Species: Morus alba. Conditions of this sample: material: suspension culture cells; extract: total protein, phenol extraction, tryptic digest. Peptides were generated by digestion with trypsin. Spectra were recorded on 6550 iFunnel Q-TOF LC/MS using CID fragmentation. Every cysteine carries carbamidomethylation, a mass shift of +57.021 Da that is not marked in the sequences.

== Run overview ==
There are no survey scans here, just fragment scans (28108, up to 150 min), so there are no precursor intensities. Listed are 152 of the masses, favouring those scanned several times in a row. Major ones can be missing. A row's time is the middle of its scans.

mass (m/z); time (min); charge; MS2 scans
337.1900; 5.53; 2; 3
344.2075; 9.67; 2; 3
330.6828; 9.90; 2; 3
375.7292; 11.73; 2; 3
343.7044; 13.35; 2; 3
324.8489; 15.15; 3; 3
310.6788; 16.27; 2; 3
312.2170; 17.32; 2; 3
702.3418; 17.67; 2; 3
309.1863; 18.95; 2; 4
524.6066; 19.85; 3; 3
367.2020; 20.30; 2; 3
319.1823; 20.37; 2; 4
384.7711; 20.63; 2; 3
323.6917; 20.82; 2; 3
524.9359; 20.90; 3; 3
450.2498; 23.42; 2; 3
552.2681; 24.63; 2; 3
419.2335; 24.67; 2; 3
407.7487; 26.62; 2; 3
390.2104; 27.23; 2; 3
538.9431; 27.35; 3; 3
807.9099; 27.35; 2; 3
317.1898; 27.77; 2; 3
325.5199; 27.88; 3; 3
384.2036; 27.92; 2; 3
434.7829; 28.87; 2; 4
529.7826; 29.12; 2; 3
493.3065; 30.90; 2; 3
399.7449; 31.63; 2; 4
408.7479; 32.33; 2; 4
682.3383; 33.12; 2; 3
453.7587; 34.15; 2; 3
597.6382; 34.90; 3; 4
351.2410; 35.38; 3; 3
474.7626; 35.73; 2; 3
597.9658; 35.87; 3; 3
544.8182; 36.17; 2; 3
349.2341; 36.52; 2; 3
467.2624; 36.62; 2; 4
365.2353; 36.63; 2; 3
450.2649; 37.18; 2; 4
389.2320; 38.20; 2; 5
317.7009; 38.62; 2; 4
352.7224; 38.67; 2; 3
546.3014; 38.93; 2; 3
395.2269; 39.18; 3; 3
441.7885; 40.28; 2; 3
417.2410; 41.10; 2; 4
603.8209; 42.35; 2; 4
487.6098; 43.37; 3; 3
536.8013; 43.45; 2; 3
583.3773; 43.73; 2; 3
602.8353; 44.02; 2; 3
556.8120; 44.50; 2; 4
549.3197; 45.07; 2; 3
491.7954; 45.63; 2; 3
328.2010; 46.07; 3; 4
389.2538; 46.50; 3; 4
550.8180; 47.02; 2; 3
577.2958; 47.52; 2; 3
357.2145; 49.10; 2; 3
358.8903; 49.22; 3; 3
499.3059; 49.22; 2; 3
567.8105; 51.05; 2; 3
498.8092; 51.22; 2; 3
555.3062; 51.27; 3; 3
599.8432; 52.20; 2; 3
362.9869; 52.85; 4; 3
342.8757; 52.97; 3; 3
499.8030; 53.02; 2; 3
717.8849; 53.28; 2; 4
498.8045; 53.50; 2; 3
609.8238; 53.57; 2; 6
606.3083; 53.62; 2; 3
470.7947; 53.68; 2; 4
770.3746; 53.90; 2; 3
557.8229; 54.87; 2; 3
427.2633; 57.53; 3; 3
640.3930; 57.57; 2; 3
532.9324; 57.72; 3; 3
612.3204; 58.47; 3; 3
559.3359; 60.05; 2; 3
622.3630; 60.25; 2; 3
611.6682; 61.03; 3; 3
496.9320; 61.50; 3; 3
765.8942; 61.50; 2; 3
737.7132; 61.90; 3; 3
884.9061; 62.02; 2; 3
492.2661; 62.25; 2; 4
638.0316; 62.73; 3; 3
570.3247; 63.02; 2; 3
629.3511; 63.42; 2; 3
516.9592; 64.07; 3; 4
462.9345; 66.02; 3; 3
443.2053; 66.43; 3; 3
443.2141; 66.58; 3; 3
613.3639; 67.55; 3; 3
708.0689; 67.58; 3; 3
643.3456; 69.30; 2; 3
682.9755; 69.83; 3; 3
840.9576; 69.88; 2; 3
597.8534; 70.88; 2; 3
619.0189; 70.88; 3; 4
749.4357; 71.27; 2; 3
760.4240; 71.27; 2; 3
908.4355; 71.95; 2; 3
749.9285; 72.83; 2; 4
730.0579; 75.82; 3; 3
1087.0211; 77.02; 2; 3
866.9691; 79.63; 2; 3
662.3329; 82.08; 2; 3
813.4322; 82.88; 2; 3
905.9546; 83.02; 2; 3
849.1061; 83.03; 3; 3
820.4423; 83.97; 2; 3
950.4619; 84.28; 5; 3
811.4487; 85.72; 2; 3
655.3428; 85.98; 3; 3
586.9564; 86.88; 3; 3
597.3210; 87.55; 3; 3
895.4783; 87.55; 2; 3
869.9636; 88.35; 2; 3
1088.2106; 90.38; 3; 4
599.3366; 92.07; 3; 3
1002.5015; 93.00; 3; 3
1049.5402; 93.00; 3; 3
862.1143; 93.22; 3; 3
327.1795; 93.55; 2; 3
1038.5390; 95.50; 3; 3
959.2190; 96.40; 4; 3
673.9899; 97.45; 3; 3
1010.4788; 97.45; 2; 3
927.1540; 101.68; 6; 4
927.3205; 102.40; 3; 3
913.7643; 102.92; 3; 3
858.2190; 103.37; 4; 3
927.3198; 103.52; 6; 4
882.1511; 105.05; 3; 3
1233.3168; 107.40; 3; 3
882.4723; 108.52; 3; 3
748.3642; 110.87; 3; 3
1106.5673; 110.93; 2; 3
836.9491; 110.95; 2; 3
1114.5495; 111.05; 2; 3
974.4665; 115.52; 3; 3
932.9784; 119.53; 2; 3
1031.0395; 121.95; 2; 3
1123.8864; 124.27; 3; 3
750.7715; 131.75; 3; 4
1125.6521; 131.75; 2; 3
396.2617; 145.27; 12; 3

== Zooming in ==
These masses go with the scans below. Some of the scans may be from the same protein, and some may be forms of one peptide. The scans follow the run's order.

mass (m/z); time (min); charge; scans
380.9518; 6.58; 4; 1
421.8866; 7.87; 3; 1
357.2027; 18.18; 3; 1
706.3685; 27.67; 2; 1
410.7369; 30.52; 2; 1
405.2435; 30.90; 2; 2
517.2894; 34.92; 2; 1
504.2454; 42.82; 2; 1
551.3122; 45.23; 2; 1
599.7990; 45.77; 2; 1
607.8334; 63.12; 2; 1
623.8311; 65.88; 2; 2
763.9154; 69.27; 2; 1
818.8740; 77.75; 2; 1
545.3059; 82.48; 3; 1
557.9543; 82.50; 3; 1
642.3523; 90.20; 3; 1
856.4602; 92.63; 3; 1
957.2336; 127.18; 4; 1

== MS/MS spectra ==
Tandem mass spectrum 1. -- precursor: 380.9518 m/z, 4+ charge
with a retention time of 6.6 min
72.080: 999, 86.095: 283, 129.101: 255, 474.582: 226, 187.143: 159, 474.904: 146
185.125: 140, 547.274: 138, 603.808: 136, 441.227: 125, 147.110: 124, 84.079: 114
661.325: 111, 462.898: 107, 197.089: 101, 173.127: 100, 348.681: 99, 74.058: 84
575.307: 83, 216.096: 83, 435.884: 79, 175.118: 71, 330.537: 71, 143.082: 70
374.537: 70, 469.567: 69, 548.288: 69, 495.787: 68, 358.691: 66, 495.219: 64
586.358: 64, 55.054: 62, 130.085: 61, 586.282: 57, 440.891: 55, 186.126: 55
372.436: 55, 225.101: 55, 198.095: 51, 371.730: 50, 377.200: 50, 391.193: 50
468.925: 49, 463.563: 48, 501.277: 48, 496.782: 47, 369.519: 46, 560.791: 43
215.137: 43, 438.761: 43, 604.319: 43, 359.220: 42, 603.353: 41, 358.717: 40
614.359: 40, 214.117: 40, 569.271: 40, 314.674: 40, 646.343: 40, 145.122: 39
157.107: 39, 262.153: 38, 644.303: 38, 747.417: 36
Possible sequences:
1. VTNSEDKTELKEK | 0.98
From: Stilbene synthase 4 (STS4, A0A1B2LQU7, Morus notabilis)
Fragment matches:
  147.110 y(1)
  74.058 y(1)^2
  747.417 y(6)
  495.787 y(8)^2
  603.808 y(10)^2
  440.891 y(11)^3
  474.582 y(12)^3
  129.101 y(1)-H2O
  130.085 y(1)-NH3
  173.127 a(2)
  72.080 immonium V
  86.095 immonium L/I

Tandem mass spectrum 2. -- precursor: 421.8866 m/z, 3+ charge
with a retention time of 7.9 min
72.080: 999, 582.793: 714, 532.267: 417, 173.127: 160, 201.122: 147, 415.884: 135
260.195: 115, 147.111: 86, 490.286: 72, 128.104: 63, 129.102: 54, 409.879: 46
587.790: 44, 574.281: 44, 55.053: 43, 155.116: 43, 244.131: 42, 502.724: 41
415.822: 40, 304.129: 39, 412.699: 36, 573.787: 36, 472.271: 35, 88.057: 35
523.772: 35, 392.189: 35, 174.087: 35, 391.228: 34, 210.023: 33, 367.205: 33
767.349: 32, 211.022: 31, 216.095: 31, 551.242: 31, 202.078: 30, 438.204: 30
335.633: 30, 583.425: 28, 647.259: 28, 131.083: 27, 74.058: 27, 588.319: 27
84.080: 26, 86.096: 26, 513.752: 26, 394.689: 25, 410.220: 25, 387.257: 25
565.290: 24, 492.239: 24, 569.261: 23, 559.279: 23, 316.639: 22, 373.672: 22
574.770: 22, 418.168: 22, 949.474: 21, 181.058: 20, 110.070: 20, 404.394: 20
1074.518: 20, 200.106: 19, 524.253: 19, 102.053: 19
Against scan 1, this peptide measures about 257.14 Da lighter. The peaks in common include that scan's y(1) and y(1)^2. Moved by the same mass: scan 1's y(6) to 490.286 (y(4) here).
Possible sequences:
1. VTNSEDKTELK | 0.99
From: Stilbene synthase 4 (STS4, A0A1B2LQU7, Morus notabilis)
Fragment matches:
  147.111 y(1)
  74.058 y(1)^2
  260.195 y(2)
  490.286 y(4)
  367.205 y(6)^2
  949.474 y(8)
  532.267 y(9)^2
  582.793 y(10)^2
  201.122 b(2)
  438.204 b(8)^2
  502.724 b(9)^2
  129.102 y(1)-H2O
  472.271 y(4)-H2O
  573.787 y(10)-H2O^2
  574.281 y(10)-NH3^2
  173.127 a(2)
  415.884 p-H2O^3
  174.087 internal-NS-CO
  202.078 internal-NS
  216.095 internal-TN
  72.080 immonium V
  84.080 immonium K-NH3
  86.096 immonium L/I
  102.053 immonium E

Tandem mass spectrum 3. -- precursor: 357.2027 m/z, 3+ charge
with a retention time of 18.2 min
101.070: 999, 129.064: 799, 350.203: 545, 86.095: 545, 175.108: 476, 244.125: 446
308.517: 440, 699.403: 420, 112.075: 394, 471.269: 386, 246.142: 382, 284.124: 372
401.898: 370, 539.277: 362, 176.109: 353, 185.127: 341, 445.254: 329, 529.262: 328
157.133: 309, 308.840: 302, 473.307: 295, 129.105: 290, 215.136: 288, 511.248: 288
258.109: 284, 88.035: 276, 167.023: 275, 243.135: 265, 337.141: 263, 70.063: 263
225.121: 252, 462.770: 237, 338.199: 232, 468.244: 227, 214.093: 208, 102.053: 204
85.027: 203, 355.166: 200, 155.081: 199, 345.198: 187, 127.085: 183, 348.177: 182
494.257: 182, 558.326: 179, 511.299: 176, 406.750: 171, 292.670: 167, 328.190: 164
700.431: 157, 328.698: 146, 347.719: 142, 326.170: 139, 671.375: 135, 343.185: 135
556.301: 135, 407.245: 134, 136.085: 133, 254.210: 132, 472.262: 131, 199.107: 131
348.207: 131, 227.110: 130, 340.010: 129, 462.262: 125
Possible sequences:
1. GAEIPEPTKK | 0.95
From: YTH domain-containing family protein (L484_005073, W9RKE2, Morus notabilis)
Fragment matches:
  473.307 y(4)
  699.403 y(6)
  350.203 y(6)^2
  406.750 y(7)^2
  471.269 y(8)^2
  129.064 b(2)
  258.109 b(3)
  468.244 b(5)
  292.670 y(5)-H2O^2
  462.262 y(8)-H2O^2
  101.070 a(2)
  86.095 immonium L/I

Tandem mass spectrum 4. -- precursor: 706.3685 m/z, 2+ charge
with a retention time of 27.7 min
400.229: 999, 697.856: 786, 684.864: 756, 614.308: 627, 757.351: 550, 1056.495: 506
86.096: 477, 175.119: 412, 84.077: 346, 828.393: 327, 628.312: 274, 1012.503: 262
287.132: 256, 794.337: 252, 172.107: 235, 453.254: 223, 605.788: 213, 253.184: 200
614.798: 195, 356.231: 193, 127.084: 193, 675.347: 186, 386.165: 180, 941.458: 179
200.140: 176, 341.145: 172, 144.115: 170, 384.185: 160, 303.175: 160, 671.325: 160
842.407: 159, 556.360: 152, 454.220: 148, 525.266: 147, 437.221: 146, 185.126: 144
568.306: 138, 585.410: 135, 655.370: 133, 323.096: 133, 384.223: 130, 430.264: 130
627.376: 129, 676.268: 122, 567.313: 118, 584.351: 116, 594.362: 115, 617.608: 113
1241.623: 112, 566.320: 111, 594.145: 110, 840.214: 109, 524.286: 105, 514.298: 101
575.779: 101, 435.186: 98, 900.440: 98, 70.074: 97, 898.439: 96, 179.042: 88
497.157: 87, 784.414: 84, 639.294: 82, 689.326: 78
Possible sequences:
1. IAK(+43.01)DLAENNPGAR | 0.90
From: Stilbene synthase 4 (STS4, A0A1B2LQU7, Morus notabilis)
Fragment matches:
  175.119 y(1)
  303.175 y(3)
  400.229 y(4)
  628.312 y(6)
  757.351 y(7)
  828.393 y(8)
  1056.495 y(10)
  614.308 y(11)^2
  185.126 b(2)
  356.231 b(3)
  584.351 b(5)
  655.370 b(6)
  784.414 b(7)
  1012.503 b(9)
  605.788 y(11)-NH3^2
  453.254 b(4)-H2O
  566.320 b(5)-H2O
  567.313 b(5)-NH3
  627.376 a(6)
  697.856 p-NH3^2
  287.132 internal-K(+43.01)D
  86.096 immonium L/I

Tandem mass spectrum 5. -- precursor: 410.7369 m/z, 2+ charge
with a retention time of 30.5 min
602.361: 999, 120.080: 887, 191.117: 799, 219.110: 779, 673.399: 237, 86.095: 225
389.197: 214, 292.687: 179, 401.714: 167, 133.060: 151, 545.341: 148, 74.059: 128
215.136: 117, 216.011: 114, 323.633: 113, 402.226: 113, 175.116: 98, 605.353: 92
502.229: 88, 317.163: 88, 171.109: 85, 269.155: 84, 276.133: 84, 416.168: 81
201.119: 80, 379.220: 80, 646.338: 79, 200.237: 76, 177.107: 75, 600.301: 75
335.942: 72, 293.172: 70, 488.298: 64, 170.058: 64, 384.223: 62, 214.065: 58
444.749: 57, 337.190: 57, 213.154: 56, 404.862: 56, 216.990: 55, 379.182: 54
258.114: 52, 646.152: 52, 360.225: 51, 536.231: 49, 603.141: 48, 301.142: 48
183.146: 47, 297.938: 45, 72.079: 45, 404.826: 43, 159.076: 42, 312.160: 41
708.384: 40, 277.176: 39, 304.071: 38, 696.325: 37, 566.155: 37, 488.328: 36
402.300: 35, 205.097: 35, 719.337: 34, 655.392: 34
Possible sequences:
1. FAGGTVLR | 0.95
From: Stilbene synthase 4 (STS4, A0A1B2LQU7, Morus notabilis)
Fragment matches:
  175.116 y(1)
  488.328 y(4)
  545.341 y(5)
  602.361 y(6)
  673.399 y(7)
  219.110 b(2)
  276.133 b(3)
  293.172 y(6)-NH3^2
  655.392 y(7)-H2O
  191.117 a(2)
  402.226 p-NH3^2
  159.076 internal-GT
  72.079 immonium V
  74.059 immonium T
  86.095 immonium L/I
  120.080 immonium F

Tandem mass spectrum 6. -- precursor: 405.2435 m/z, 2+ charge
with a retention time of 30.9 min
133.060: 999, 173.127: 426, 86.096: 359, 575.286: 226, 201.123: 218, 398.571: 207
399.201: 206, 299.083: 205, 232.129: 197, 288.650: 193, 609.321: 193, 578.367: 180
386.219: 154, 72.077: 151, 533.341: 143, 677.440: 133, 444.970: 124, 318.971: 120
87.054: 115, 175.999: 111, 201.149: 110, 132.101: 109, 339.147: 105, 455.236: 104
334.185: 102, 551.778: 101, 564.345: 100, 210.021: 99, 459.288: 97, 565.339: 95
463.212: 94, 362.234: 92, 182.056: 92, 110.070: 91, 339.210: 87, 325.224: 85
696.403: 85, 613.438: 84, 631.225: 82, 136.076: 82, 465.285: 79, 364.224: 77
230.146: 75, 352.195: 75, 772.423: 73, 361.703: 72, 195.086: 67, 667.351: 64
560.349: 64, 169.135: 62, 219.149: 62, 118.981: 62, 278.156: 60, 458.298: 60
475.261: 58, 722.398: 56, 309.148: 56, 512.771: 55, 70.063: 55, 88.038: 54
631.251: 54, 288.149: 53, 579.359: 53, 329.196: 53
Possible sequences:
1. ITHLIVN | 0.45
2. ITHIIVN | 0.45
The I/L forms fit the peaks equally well.
From: Stilbene synthase 4 (STS4, A0A1B2LQU7, Morus notabilis)
Fragment matches (top candidate):
  133.060 y(1)
  232.129 y(2)
  458.298 y(4)
  696.403 y(6)
  352.195 b(3)
  465.285 b(4)
  578.367 b(5)
  677.440 b(6)
  334.185 b(3)-H2O
  560.349 b(5)-H2O
  86.096 immonium L/I
  110.070 immonium H

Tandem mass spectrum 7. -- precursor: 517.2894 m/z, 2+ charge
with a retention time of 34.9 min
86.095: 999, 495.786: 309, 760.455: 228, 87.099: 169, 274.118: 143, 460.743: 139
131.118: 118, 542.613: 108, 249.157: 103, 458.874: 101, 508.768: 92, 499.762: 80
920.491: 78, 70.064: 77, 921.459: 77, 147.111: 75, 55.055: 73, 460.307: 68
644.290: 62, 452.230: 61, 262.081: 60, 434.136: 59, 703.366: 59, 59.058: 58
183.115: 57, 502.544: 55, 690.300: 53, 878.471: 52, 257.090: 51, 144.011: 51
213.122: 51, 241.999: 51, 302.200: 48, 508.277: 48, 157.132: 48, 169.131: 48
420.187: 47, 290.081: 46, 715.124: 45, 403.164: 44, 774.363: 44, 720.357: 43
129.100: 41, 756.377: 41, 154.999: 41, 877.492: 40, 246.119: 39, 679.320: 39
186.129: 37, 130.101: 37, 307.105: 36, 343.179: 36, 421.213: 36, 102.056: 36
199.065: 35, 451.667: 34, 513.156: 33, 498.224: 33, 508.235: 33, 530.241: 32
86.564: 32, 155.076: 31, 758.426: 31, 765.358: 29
Possible sequences:
1. ICEK(+43.01)SLIK | 0.90
From: Stilbene synthase 4 (STS4, A0A1B2LQU7, Morus notabilis)
Fragment matches:
  147.111 y(1)
  460.307 y(4)
  760.455 y(6)
  920.491 y(7)
  460.743 y(7)^2
  274.118 b(2)
  403.164 b(3)
  774.363 b(6)
  129.100 y(1)-H2O
  452.230 y(7)-NH3^2
  756.377 b(6)-H2O
  508.277 p-H2O^2
  508.768 p-NH3^2
  86.095 immonium L/I
  102.056 immonium E
  87.099 immonium L/I isotope

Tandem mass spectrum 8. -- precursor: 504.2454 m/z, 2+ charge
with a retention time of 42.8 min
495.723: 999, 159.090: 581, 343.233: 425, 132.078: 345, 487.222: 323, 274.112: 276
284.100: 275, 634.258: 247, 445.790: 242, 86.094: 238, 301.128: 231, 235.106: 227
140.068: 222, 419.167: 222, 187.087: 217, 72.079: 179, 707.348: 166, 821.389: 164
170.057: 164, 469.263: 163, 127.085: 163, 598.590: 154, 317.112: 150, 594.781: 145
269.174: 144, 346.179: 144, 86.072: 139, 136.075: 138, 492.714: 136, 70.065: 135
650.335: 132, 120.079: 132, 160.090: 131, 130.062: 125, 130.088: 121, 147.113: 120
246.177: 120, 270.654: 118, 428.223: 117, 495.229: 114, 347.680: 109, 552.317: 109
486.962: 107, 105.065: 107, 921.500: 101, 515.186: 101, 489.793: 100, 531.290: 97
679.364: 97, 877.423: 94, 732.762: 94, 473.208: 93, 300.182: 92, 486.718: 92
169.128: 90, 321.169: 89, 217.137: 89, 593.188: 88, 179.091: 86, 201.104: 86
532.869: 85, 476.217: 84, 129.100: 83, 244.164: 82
Possible sequences:
1. WNGCFPVK | 0.99
From: YTH domain-containing family protein (L484_005073, W9RKE2, Morus notabilis)
Fragment matches:
  147.113 y(1)
  246.177 y(2)
  343.233 y(3)
  650.335 y(5)
  707.348 y(6)
  821.389 y(7)
  301.128 b(2)
  129.100 y(1)-H2O
  130.088 y(1)-NH3
  284.100 b(2)-NH3
  495.229 p-H2O^2
  495.723 p-NH3^2
  70.065 immonium P
  72.079 immonium V
  120.079 immonium F
  159.090 immonium W

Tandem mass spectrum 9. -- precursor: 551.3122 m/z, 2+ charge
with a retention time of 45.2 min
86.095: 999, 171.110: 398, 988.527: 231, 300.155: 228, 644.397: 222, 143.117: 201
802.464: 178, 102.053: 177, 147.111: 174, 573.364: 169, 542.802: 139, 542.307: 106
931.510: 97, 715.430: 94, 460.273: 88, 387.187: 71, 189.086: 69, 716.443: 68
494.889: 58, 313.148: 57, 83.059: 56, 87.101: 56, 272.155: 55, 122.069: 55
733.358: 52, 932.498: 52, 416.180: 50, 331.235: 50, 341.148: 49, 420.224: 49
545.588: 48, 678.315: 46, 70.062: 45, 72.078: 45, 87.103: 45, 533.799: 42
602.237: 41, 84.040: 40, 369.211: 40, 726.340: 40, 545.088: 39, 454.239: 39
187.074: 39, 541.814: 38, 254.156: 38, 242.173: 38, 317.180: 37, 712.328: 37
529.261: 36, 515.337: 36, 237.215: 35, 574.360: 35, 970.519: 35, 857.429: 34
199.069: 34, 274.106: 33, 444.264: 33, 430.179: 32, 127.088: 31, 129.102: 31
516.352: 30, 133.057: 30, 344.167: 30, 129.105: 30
Possible sequences:
1. LGESAAIEALK | 0.50
2. LGESAAIEAIK | 0.50
The I/L forms fit the peaks equally well.
From: Stilbene synthase 4 (STS4, A0A1B2LQU7, Morus notabilis)
Fragment matches (top candidate):
  147.111 y(1)
  331.235 y(3)
  460.273 y(4)
  573.364 y(5)
  644.397 y(6)
  715.430 y(7)
  802.464 y(8)
  931.510 y(9)
  988.527 y(10)
  171.110 b(2)
  300.155 b(3)
  387.187 b(4)
  529.261 b(6)
  129.102 y(1)-H2O
  970.519 y(10)-H2O
  143.117 a(2)
  272.155 a(3)
  542.307 p-H2O^2
  542.802 p-NH3^2
  86.095 immonium L/I

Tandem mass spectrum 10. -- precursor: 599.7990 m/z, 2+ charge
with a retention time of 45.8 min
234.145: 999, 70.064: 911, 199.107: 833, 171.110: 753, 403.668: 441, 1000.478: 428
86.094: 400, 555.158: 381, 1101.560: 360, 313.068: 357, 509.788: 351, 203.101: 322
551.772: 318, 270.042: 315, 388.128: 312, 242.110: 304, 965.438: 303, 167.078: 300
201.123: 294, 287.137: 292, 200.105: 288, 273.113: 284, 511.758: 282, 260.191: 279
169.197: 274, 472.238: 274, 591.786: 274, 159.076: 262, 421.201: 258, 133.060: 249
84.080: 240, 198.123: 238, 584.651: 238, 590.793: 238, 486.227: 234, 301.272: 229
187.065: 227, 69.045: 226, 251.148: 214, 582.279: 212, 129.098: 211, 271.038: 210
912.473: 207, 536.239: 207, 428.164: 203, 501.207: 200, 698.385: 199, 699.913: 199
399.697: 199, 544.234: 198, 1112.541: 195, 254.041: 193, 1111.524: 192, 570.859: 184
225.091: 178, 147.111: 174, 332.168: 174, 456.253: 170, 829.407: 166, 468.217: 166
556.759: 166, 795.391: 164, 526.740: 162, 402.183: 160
Possible sequences:
1. PTGNMVLHDSK | 0.99
From: Epidermis-specific secreted glycoprotein EP1 (L484_018656, W9SNF9, Morus notabilis)
Fragment matches:
  147.111 y(1)
  234.145 y(2)
  486.227 y(4)
  698.385 y(6)
  829.407 y(7)
  472.238 y(8)^2
  1000.478 y(9)
  199.107 b(2)
  501.207 b(5)
  965.438 b(9)
  526.740 b(10)^2
  468.217 y(4)-H2O
  582.279 b(6)-H2O
  171.110 a(2)
  590.793 p-H2O^2
  70.064 immonium P
  84.080 immonium K-NH3
  86.094 immonium L/I

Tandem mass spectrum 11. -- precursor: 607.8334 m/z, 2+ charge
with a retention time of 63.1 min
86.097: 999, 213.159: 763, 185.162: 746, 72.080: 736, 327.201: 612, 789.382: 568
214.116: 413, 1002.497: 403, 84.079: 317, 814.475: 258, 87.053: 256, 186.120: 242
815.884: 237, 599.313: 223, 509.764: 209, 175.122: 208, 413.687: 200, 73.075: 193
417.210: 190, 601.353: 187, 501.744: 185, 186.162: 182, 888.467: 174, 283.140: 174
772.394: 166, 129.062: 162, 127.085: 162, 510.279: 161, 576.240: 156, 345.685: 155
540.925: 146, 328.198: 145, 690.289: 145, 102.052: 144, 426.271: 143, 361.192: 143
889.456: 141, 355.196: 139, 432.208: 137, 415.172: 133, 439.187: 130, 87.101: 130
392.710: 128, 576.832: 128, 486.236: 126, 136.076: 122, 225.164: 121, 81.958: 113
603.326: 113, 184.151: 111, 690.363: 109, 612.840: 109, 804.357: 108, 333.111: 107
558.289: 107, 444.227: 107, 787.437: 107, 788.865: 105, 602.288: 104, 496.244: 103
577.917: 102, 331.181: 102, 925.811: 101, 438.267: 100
Possible sequences:
1. VLNVGEELWR | 0.99
From: Uncharacterized protein (L484_019245, W9QR18, Morus notabilis)
Fragment matches:
  175.122 y(1)
  361.192 y(2)
  603.326 y(4)
  789.382 y(6)
  888.467 y(7)
  1002.497 y(8)
  501.744 y(8)^2
  558.289 y(9)^2
  213.159 b(2)
  327.201 b(3)
  426.271 b(4)
  185.162 a(2)
  599.313 p-NH3^2
  214.116 internal-NV
  72.080 immonium V
  86.097 immonium L/I
  87.053 immonium N
  87.101 immonium L/I isotope

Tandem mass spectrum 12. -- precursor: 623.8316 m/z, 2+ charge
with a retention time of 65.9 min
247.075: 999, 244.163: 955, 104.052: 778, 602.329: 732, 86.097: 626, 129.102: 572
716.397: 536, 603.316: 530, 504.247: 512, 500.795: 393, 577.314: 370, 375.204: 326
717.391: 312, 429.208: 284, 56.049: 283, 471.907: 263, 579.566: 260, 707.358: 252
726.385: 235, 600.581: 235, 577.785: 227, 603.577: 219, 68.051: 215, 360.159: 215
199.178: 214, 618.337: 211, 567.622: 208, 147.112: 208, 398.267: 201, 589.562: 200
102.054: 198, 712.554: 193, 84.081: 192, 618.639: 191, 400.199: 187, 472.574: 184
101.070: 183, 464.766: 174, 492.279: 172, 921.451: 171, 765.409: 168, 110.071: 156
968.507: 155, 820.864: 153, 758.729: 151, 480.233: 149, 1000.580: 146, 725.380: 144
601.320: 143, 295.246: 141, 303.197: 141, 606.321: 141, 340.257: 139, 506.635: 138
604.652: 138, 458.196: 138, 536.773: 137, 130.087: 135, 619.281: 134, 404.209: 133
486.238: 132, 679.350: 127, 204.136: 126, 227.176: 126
Possible sequences:
1. MDLK(+43.01)IVEMPK | 0.45
2. MDLK(+43.01)LVEMPK | 0.45
The I/L forms fit the peaks equally well.
From: Stilbene synthase 4 (STS4, A0A1B2LQU7, Morus notabilis)
Fragment matches (top candidate):
  147.112 y(1)
  244.163 y(2)
  375.204 y(3)
  504.247 y(4)
  603.316 y(5)
  716.397 y(6)
  1000.580 y(8)
  500.795 y(8)^2
  247.075 b(2)
  360.159 b(3)
  129.102 y(1)-H2O
  130.087 y(1)-NH3
  486.238 y(4)-H2O
  492.279 y(8)-NH3^2
  726.385 b(6)-NH3
  84.081 immonium K-NH3
  86.097 immonium L/I
  102.054 immonium E
  104.052 immonium M

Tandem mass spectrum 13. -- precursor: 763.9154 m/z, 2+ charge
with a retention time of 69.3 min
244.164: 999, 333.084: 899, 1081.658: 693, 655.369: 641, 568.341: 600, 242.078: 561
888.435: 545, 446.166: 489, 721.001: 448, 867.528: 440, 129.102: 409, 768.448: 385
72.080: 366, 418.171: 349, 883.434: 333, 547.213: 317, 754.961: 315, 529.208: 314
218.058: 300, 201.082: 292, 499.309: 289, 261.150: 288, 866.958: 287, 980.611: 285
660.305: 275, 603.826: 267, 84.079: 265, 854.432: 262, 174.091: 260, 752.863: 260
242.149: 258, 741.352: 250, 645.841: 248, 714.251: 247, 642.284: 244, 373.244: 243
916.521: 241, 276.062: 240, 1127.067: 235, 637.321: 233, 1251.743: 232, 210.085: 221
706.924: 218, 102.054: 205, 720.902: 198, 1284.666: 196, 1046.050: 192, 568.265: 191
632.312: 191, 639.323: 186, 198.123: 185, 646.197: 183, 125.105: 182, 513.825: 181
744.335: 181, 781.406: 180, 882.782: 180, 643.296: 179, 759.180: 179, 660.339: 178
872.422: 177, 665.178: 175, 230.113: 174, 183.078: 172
Possible sequences:
1. DCGLTIVLSPQVPK | 0.99
From: a variant or close relative of Stilbene synthase 4 (STS4, A0A1B2LQU7, Morus notabilis)
Fragment matches:
  244.164 y(2)
  568.341 y(5)
  655.369 y(6)
  768.448 y(7)
  867.528 y(8)
  980.611 y(9)
  1081.658 y(10)
  1251.743 y(12)
  276.062 b(2)
  333.084 b(3)
  446.166 b(4)
  547.213 b(5)
  660.305 b(6)
  129.102 y(1)-H2O
  529.208 b(5)-H2O
  642.284 b(6)-H2O
  741.352 b(7)-H2O
  854.432 b(8)-H2O
  418.171 a(4)
  218.058 internal-CG
  72.080 immonium V
  84.079 immonium K-NH3

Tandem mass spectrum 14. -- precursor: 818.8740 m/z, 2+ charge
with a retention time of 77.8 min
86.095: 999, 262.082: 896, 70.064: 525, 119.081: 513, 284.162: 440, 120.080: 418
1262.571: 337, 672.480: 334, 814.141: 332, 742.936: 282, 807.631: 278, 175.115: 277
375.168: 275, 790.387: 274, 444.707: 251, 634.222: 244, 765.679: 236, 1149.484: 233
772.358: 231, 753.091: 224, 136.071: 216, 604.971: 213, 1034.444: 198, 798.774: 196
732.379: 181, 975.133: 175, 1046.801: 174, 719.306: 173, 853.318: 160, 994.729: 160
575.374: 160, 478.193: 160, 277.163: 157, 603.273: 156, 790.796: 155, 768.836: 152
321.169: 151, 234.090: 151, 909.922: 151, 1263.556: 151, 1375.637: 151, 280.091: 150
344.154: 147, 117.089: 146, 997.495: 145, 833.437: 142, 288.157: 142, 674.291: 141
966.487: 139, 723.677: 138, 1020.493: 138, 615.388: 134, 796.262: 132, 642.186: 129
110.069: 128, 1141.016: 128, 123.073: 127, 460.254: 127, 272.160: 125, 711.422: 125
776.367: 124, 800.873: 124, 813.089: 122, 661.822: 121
Possible sequences:
1. TCILDDFGFYETR | 0.90
From: YTH domain-containing family protein (L484_005073, W9RKE2, Morus notabilis)
Fragment matches:
  175.115 y(1)
  772.358 y(6)
  1034.444 y(8)
  1149.484 y(9)
  1262.571 y(10)
  1375.637 y(11)
  262.082 b(2)
  375.168 b(3)
  603.273 b(5)
  234.090 a(2)
  86.095 immonium L/I
  120.080 immonium F

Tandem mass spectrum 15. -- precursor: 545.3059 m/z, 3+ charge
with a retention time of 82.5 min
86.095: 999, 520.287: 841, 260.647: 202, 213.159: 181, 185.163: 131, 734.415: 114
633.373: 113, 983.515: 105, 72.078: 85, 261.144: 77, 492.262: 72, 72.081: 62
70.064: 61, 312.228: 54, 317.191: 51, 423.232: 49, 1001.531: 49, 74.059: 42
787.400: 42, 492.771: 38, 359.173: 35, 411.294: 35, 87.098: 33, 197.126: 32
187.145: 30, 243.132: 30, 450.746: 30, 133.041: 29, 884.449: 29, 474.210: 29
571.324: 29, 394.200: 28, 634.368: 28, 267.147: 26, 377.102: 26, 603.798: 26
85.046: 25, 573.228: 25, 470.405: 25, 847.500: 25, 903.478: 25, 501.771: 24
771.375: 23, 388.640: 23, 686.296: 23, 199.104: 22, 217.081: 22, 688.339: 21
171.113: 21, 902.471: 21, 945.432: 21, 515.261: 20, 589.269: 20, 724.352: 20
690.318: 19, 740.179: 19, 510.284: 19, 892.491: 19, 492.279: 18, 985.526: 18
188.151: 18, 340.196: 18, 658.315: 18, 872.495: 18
Possible sequences:
1. VLVVCSELTIPTFR | 0.99
From: Stilbene synthase 4 (STS4, A0A1B2LQU7, Morus notabilis)
Fragment matches:
  423.232 y(3)
  520.287 y(4)
  260.647 y(4)^2
  633.373 y(5)
  317.191 y(5)^2
  734.415 y(6)
  847.500 y(7)
  213.159 b(2)
  312.228 b(3)
  411.294 b(4)
  571.324 b(5)
  787.400 b(7)
  1001.531 b(9)
  603.798 y(10)-NH3^2
  983.515 b(9)-H2O
  185.163 a(2)
  217.081 internal-SE
  243.132 internal-EL
  359.173 internal-VVC
  70.064 immonium P
  72.081 immonium V
  74.059 immonium T
  86.095 immonium L/I
  133.041 immonium C(cam)
  87.098 immonium L/I isotope

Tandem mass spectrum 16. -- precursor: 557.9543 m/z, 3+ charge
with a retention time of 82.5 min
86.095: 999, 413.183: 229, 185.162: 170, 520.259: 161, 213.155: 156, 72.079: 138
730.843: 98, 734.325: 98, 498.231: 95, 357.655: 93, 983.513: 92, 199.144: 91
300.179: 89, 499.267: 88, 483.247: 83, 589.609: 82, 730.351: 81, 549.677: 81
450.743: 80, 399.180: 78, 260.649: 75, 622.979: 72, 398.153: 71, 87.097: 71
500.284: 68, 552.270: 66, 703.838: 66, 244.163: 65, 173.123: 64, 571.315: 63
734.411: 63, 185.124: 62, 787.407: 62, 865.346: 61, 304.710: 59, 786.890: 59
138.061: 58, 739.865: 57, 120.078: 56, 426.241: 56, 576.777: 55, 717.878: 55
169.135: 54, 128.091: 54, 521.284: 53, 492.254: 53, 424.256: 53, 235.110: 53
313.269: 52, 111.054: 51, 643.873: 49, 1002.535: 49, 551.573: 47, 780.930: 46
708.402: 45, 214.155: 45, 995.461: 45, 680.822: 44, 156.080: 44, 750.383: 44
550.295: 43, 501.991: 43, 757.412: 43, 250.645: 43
Possible sequences:
1. VLVVCSELTIPTFR + a calcium ion in place of two protons (+37.947 Da) (site open) | 0.40
2. none of these | 0.60
From: Stilbene synthase 4 (STS4, A0A1B2LQU7, Morus notabilis), if the peptide is right
Fragment matches:
  260.649 y(4)^2
  734.411 y(6)
  424.256 y(7)^2
  680.822 y(11)^2
  730.351 y(12)^2
  786.890 y(13)^2
  185.162 a(2)
  552.270 p-NH3^3
  72.079 immonium V
  86.095 immonium L/I
  120.078 immonium F
  87.097 immonium L/I isotope

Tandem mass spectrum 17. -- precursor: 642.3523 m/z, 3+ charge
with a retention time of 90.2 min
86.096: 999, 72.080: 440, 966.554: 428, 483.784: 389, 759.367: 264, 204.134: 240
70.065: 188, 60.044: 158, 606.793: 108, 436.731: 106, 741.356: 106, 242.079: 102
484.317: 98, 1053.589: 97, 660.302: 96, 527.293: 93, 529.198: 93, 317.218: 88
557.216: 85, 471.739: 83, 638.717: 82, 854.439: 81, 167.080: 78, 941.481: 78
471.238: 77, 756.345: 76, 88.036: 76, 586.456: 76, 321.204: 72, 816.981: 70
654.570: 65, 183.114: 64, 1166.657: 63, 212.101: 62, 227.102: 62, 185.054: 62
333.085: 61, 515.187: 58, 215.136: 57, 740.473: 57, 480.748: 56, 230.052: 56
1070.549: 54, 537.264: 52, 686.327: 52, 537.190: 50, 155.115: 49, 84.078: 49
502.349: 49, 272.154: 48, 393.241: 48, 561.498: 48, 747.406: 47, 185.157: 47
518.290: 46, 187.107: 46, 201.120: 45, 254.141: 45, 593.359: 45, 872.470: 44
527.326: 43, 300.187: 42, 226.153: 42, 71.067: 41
Possible sequences:
1. DCGLTIVLSPEVPNLIGK | 0.99
From: a variant or close relative of Stilbene synthase 4 (STS4, A0A1B2LQU7, Morus notabilis)
Fragment matches:
  204.134 y(2)
  317.218 y(3)
  321.204 y(6)^2
  740.473 y(7)
  966.554 y(9)
  483.784 y(9)^2
  1053.589 y(10)
  527.293 y(10)^2
  1166.657 y(11)
  333.085 b(3)
  660.302 b(6)
  759.367 b(7)
  872.470 b(8)
  187.107 y(2)-NH3
  300.187 y(3)-NH3
  527.326 y(5)-NH3
  518.290 y(10)-H2O^2
  816.981 y(16)-NH3^2
  529.198 b(5)-H2O
  741.356 b(7)-H2O
  854.439 b(8)-H2O
  941.481 b(9)-H2O
  212.101 internal-PN
  215.136 internal-LT
  227.102 internal-PE
  537.264 internal-PEVPN
  60.044 immonium S
  70.065 immonium P
  72.080 immonium V
  86.096 immonium L/I
  71.067 immonium P isotope

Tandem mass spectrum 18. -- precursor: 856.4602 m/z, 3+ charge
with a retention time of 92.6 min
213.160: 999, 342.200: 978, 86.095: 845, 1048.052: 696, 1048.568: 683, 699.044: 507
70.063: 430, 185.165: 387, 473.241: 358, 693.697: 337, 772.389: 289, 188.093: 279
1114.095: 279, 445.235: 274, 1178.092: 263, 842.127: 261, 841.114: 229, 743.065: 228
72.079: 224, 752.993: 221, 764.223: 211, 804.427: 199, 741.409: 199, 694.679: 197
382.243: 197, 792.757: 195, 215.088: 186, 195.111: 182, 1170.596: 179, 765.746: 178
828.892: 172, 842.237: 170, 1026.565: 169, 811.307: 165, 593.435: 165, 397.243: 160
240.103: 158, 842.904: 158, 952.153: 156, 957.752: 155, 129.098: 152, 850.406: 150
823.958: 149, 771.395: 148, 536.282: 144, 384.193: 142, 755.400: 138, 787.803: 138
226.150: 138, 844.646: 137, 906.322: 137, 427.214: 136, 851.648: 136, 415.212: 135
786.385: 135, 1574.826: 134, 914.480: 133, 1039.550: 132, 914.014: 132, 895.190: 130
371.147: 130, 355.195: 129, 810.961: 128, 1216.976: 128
Possible sequences: none found

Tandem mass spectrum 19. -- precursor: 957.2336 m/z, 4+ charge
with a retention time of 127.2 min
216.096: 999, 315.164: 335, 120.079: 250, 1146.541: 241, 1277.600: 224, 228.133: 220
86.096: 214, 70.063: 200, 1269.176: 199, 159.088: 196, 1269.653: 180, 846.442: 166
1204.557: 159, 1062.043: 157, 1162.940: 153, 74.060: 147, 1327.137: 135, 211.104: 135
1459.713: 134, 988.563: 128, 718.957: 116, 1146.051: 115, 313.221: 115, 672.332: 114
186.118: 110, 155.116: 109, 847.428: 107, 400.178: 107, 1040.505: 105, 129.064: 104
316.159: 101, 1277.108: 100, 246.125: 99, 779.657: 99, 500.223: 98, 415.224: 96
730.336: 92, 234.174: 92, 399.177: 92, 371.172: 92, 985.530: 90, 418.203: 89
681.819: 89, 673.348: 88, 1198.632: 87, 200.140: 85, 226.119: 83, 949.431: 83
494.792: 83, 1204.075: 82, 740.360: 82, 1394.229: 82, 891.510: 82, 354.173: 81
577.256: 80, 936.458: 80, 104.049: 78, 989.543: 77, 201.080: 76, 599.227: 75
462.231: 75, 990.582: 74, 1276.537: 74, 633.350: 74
Possible sequences:
1. NILPCLEEAFTPFGISDWN(+0.98)SLFWVPHPGGAAILR | 0.20
2. NILPCLEEAFTPFGISDWNSLFWVPHPGGAAILR with an M+1 precursor | 0.10
3. none of these | 0.70
The 1 Da shift has two readings: isotope or deamidation.
From: a variant or close relative of Stilbene synthase 4 (STS4, A0A1B2LQU7, Morus notabilis), if the peptide is right
Fragment matches (top candidate):
  891.510 y(9)
  988.563 y(10)
  494.792 y(10)^2
  1269.653 y(23)^2
  228.133 b(2)
  1040.505 b(9)
  211.104 b(2)-NH3
  200.140 a(2)
  313.221 a(3)
  354.173 internal-PGGAA
  371.172 internal-LPC
  70.063 immonium P
  74.060 immonium T
  86.096 immonium L/I
  120.079 immonium F

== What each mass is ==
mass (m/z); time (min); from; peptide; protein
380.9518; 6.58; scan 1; VTNSEDKTELKEK; STS4
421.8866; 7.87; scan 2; VTNSEDKTELK; STS4
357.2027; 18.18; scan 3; GAEIPEPTKK; YTH domain-containing family protein (W9RKE2)
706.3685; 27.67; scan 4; IAK(+43.01)DLAENNPGAR; STS4
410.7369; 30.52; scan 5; FAGGTVLR; STS4
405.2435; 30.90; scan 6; ITHLIVN (I or L uncertain); STS4
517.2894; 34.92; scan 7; ICEK(+43.01)SLIK; STS4
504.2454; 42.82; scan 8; WNGCFPVK; YTH domain-containing family protein (W9RKE2)
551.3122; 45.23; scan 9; LGESAAIEALK (I or L uncertain); STS4
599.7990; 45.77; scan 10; PTGNMVLHDSK; Epidermis-specific secreted glycoprotein EP1 (W9SNF9)
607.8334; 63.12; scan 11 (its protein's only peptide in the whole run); VLNVGEELWR; Uncharacterized protein (W9QR18) (rests on one peptide)
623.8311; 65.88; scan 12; MDLK(+43.01)IVEMPK (I or L uncertain); STS4
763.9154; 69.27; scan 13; DCGLTIVLSPQVPK; a variant or close relative of STS4
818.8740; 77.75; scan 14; TCILDDFGFYETR; YTH domain-containing family protein (W9RKE2)
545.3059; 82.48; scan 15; VLVVCSELTIPTFR; STS4
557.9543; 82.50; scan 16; VLVVCSELTIPTFR + a calcium ion in place of two protons (+37.947 Da) (site open) (only a guess); STS4, if the peptide is right
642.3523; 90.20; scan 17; DCGLTIVLSPEVPNLIGK; a variant or close relative of STS4
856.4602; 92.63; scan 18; not assigned; -
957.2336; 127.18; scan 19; NILPCLEEAFTPFGISDWN(+0.98)SLFWVPHPGGAAILR (only a guess); a variant or close relative of STS4, if the peptide is right

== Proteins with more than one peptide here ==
- Scans 1, 2, 4, 5, 6, 7, 9, 12, 13, 15 and 17: 11 peptides of Stilbene synthase 4 (STS4, A0A1B2LQU7, Morus notabilis) or of its close relatives. Scans 16 and 19 may belong here too.
- Scans 3, 8 and 14: 3 peptides of YTH domain-containing family protein (L484_005073, W9RKE2, Morus notabilis). These scans cover residues 34-43, 546-553 and 606-618 of its 714 residues.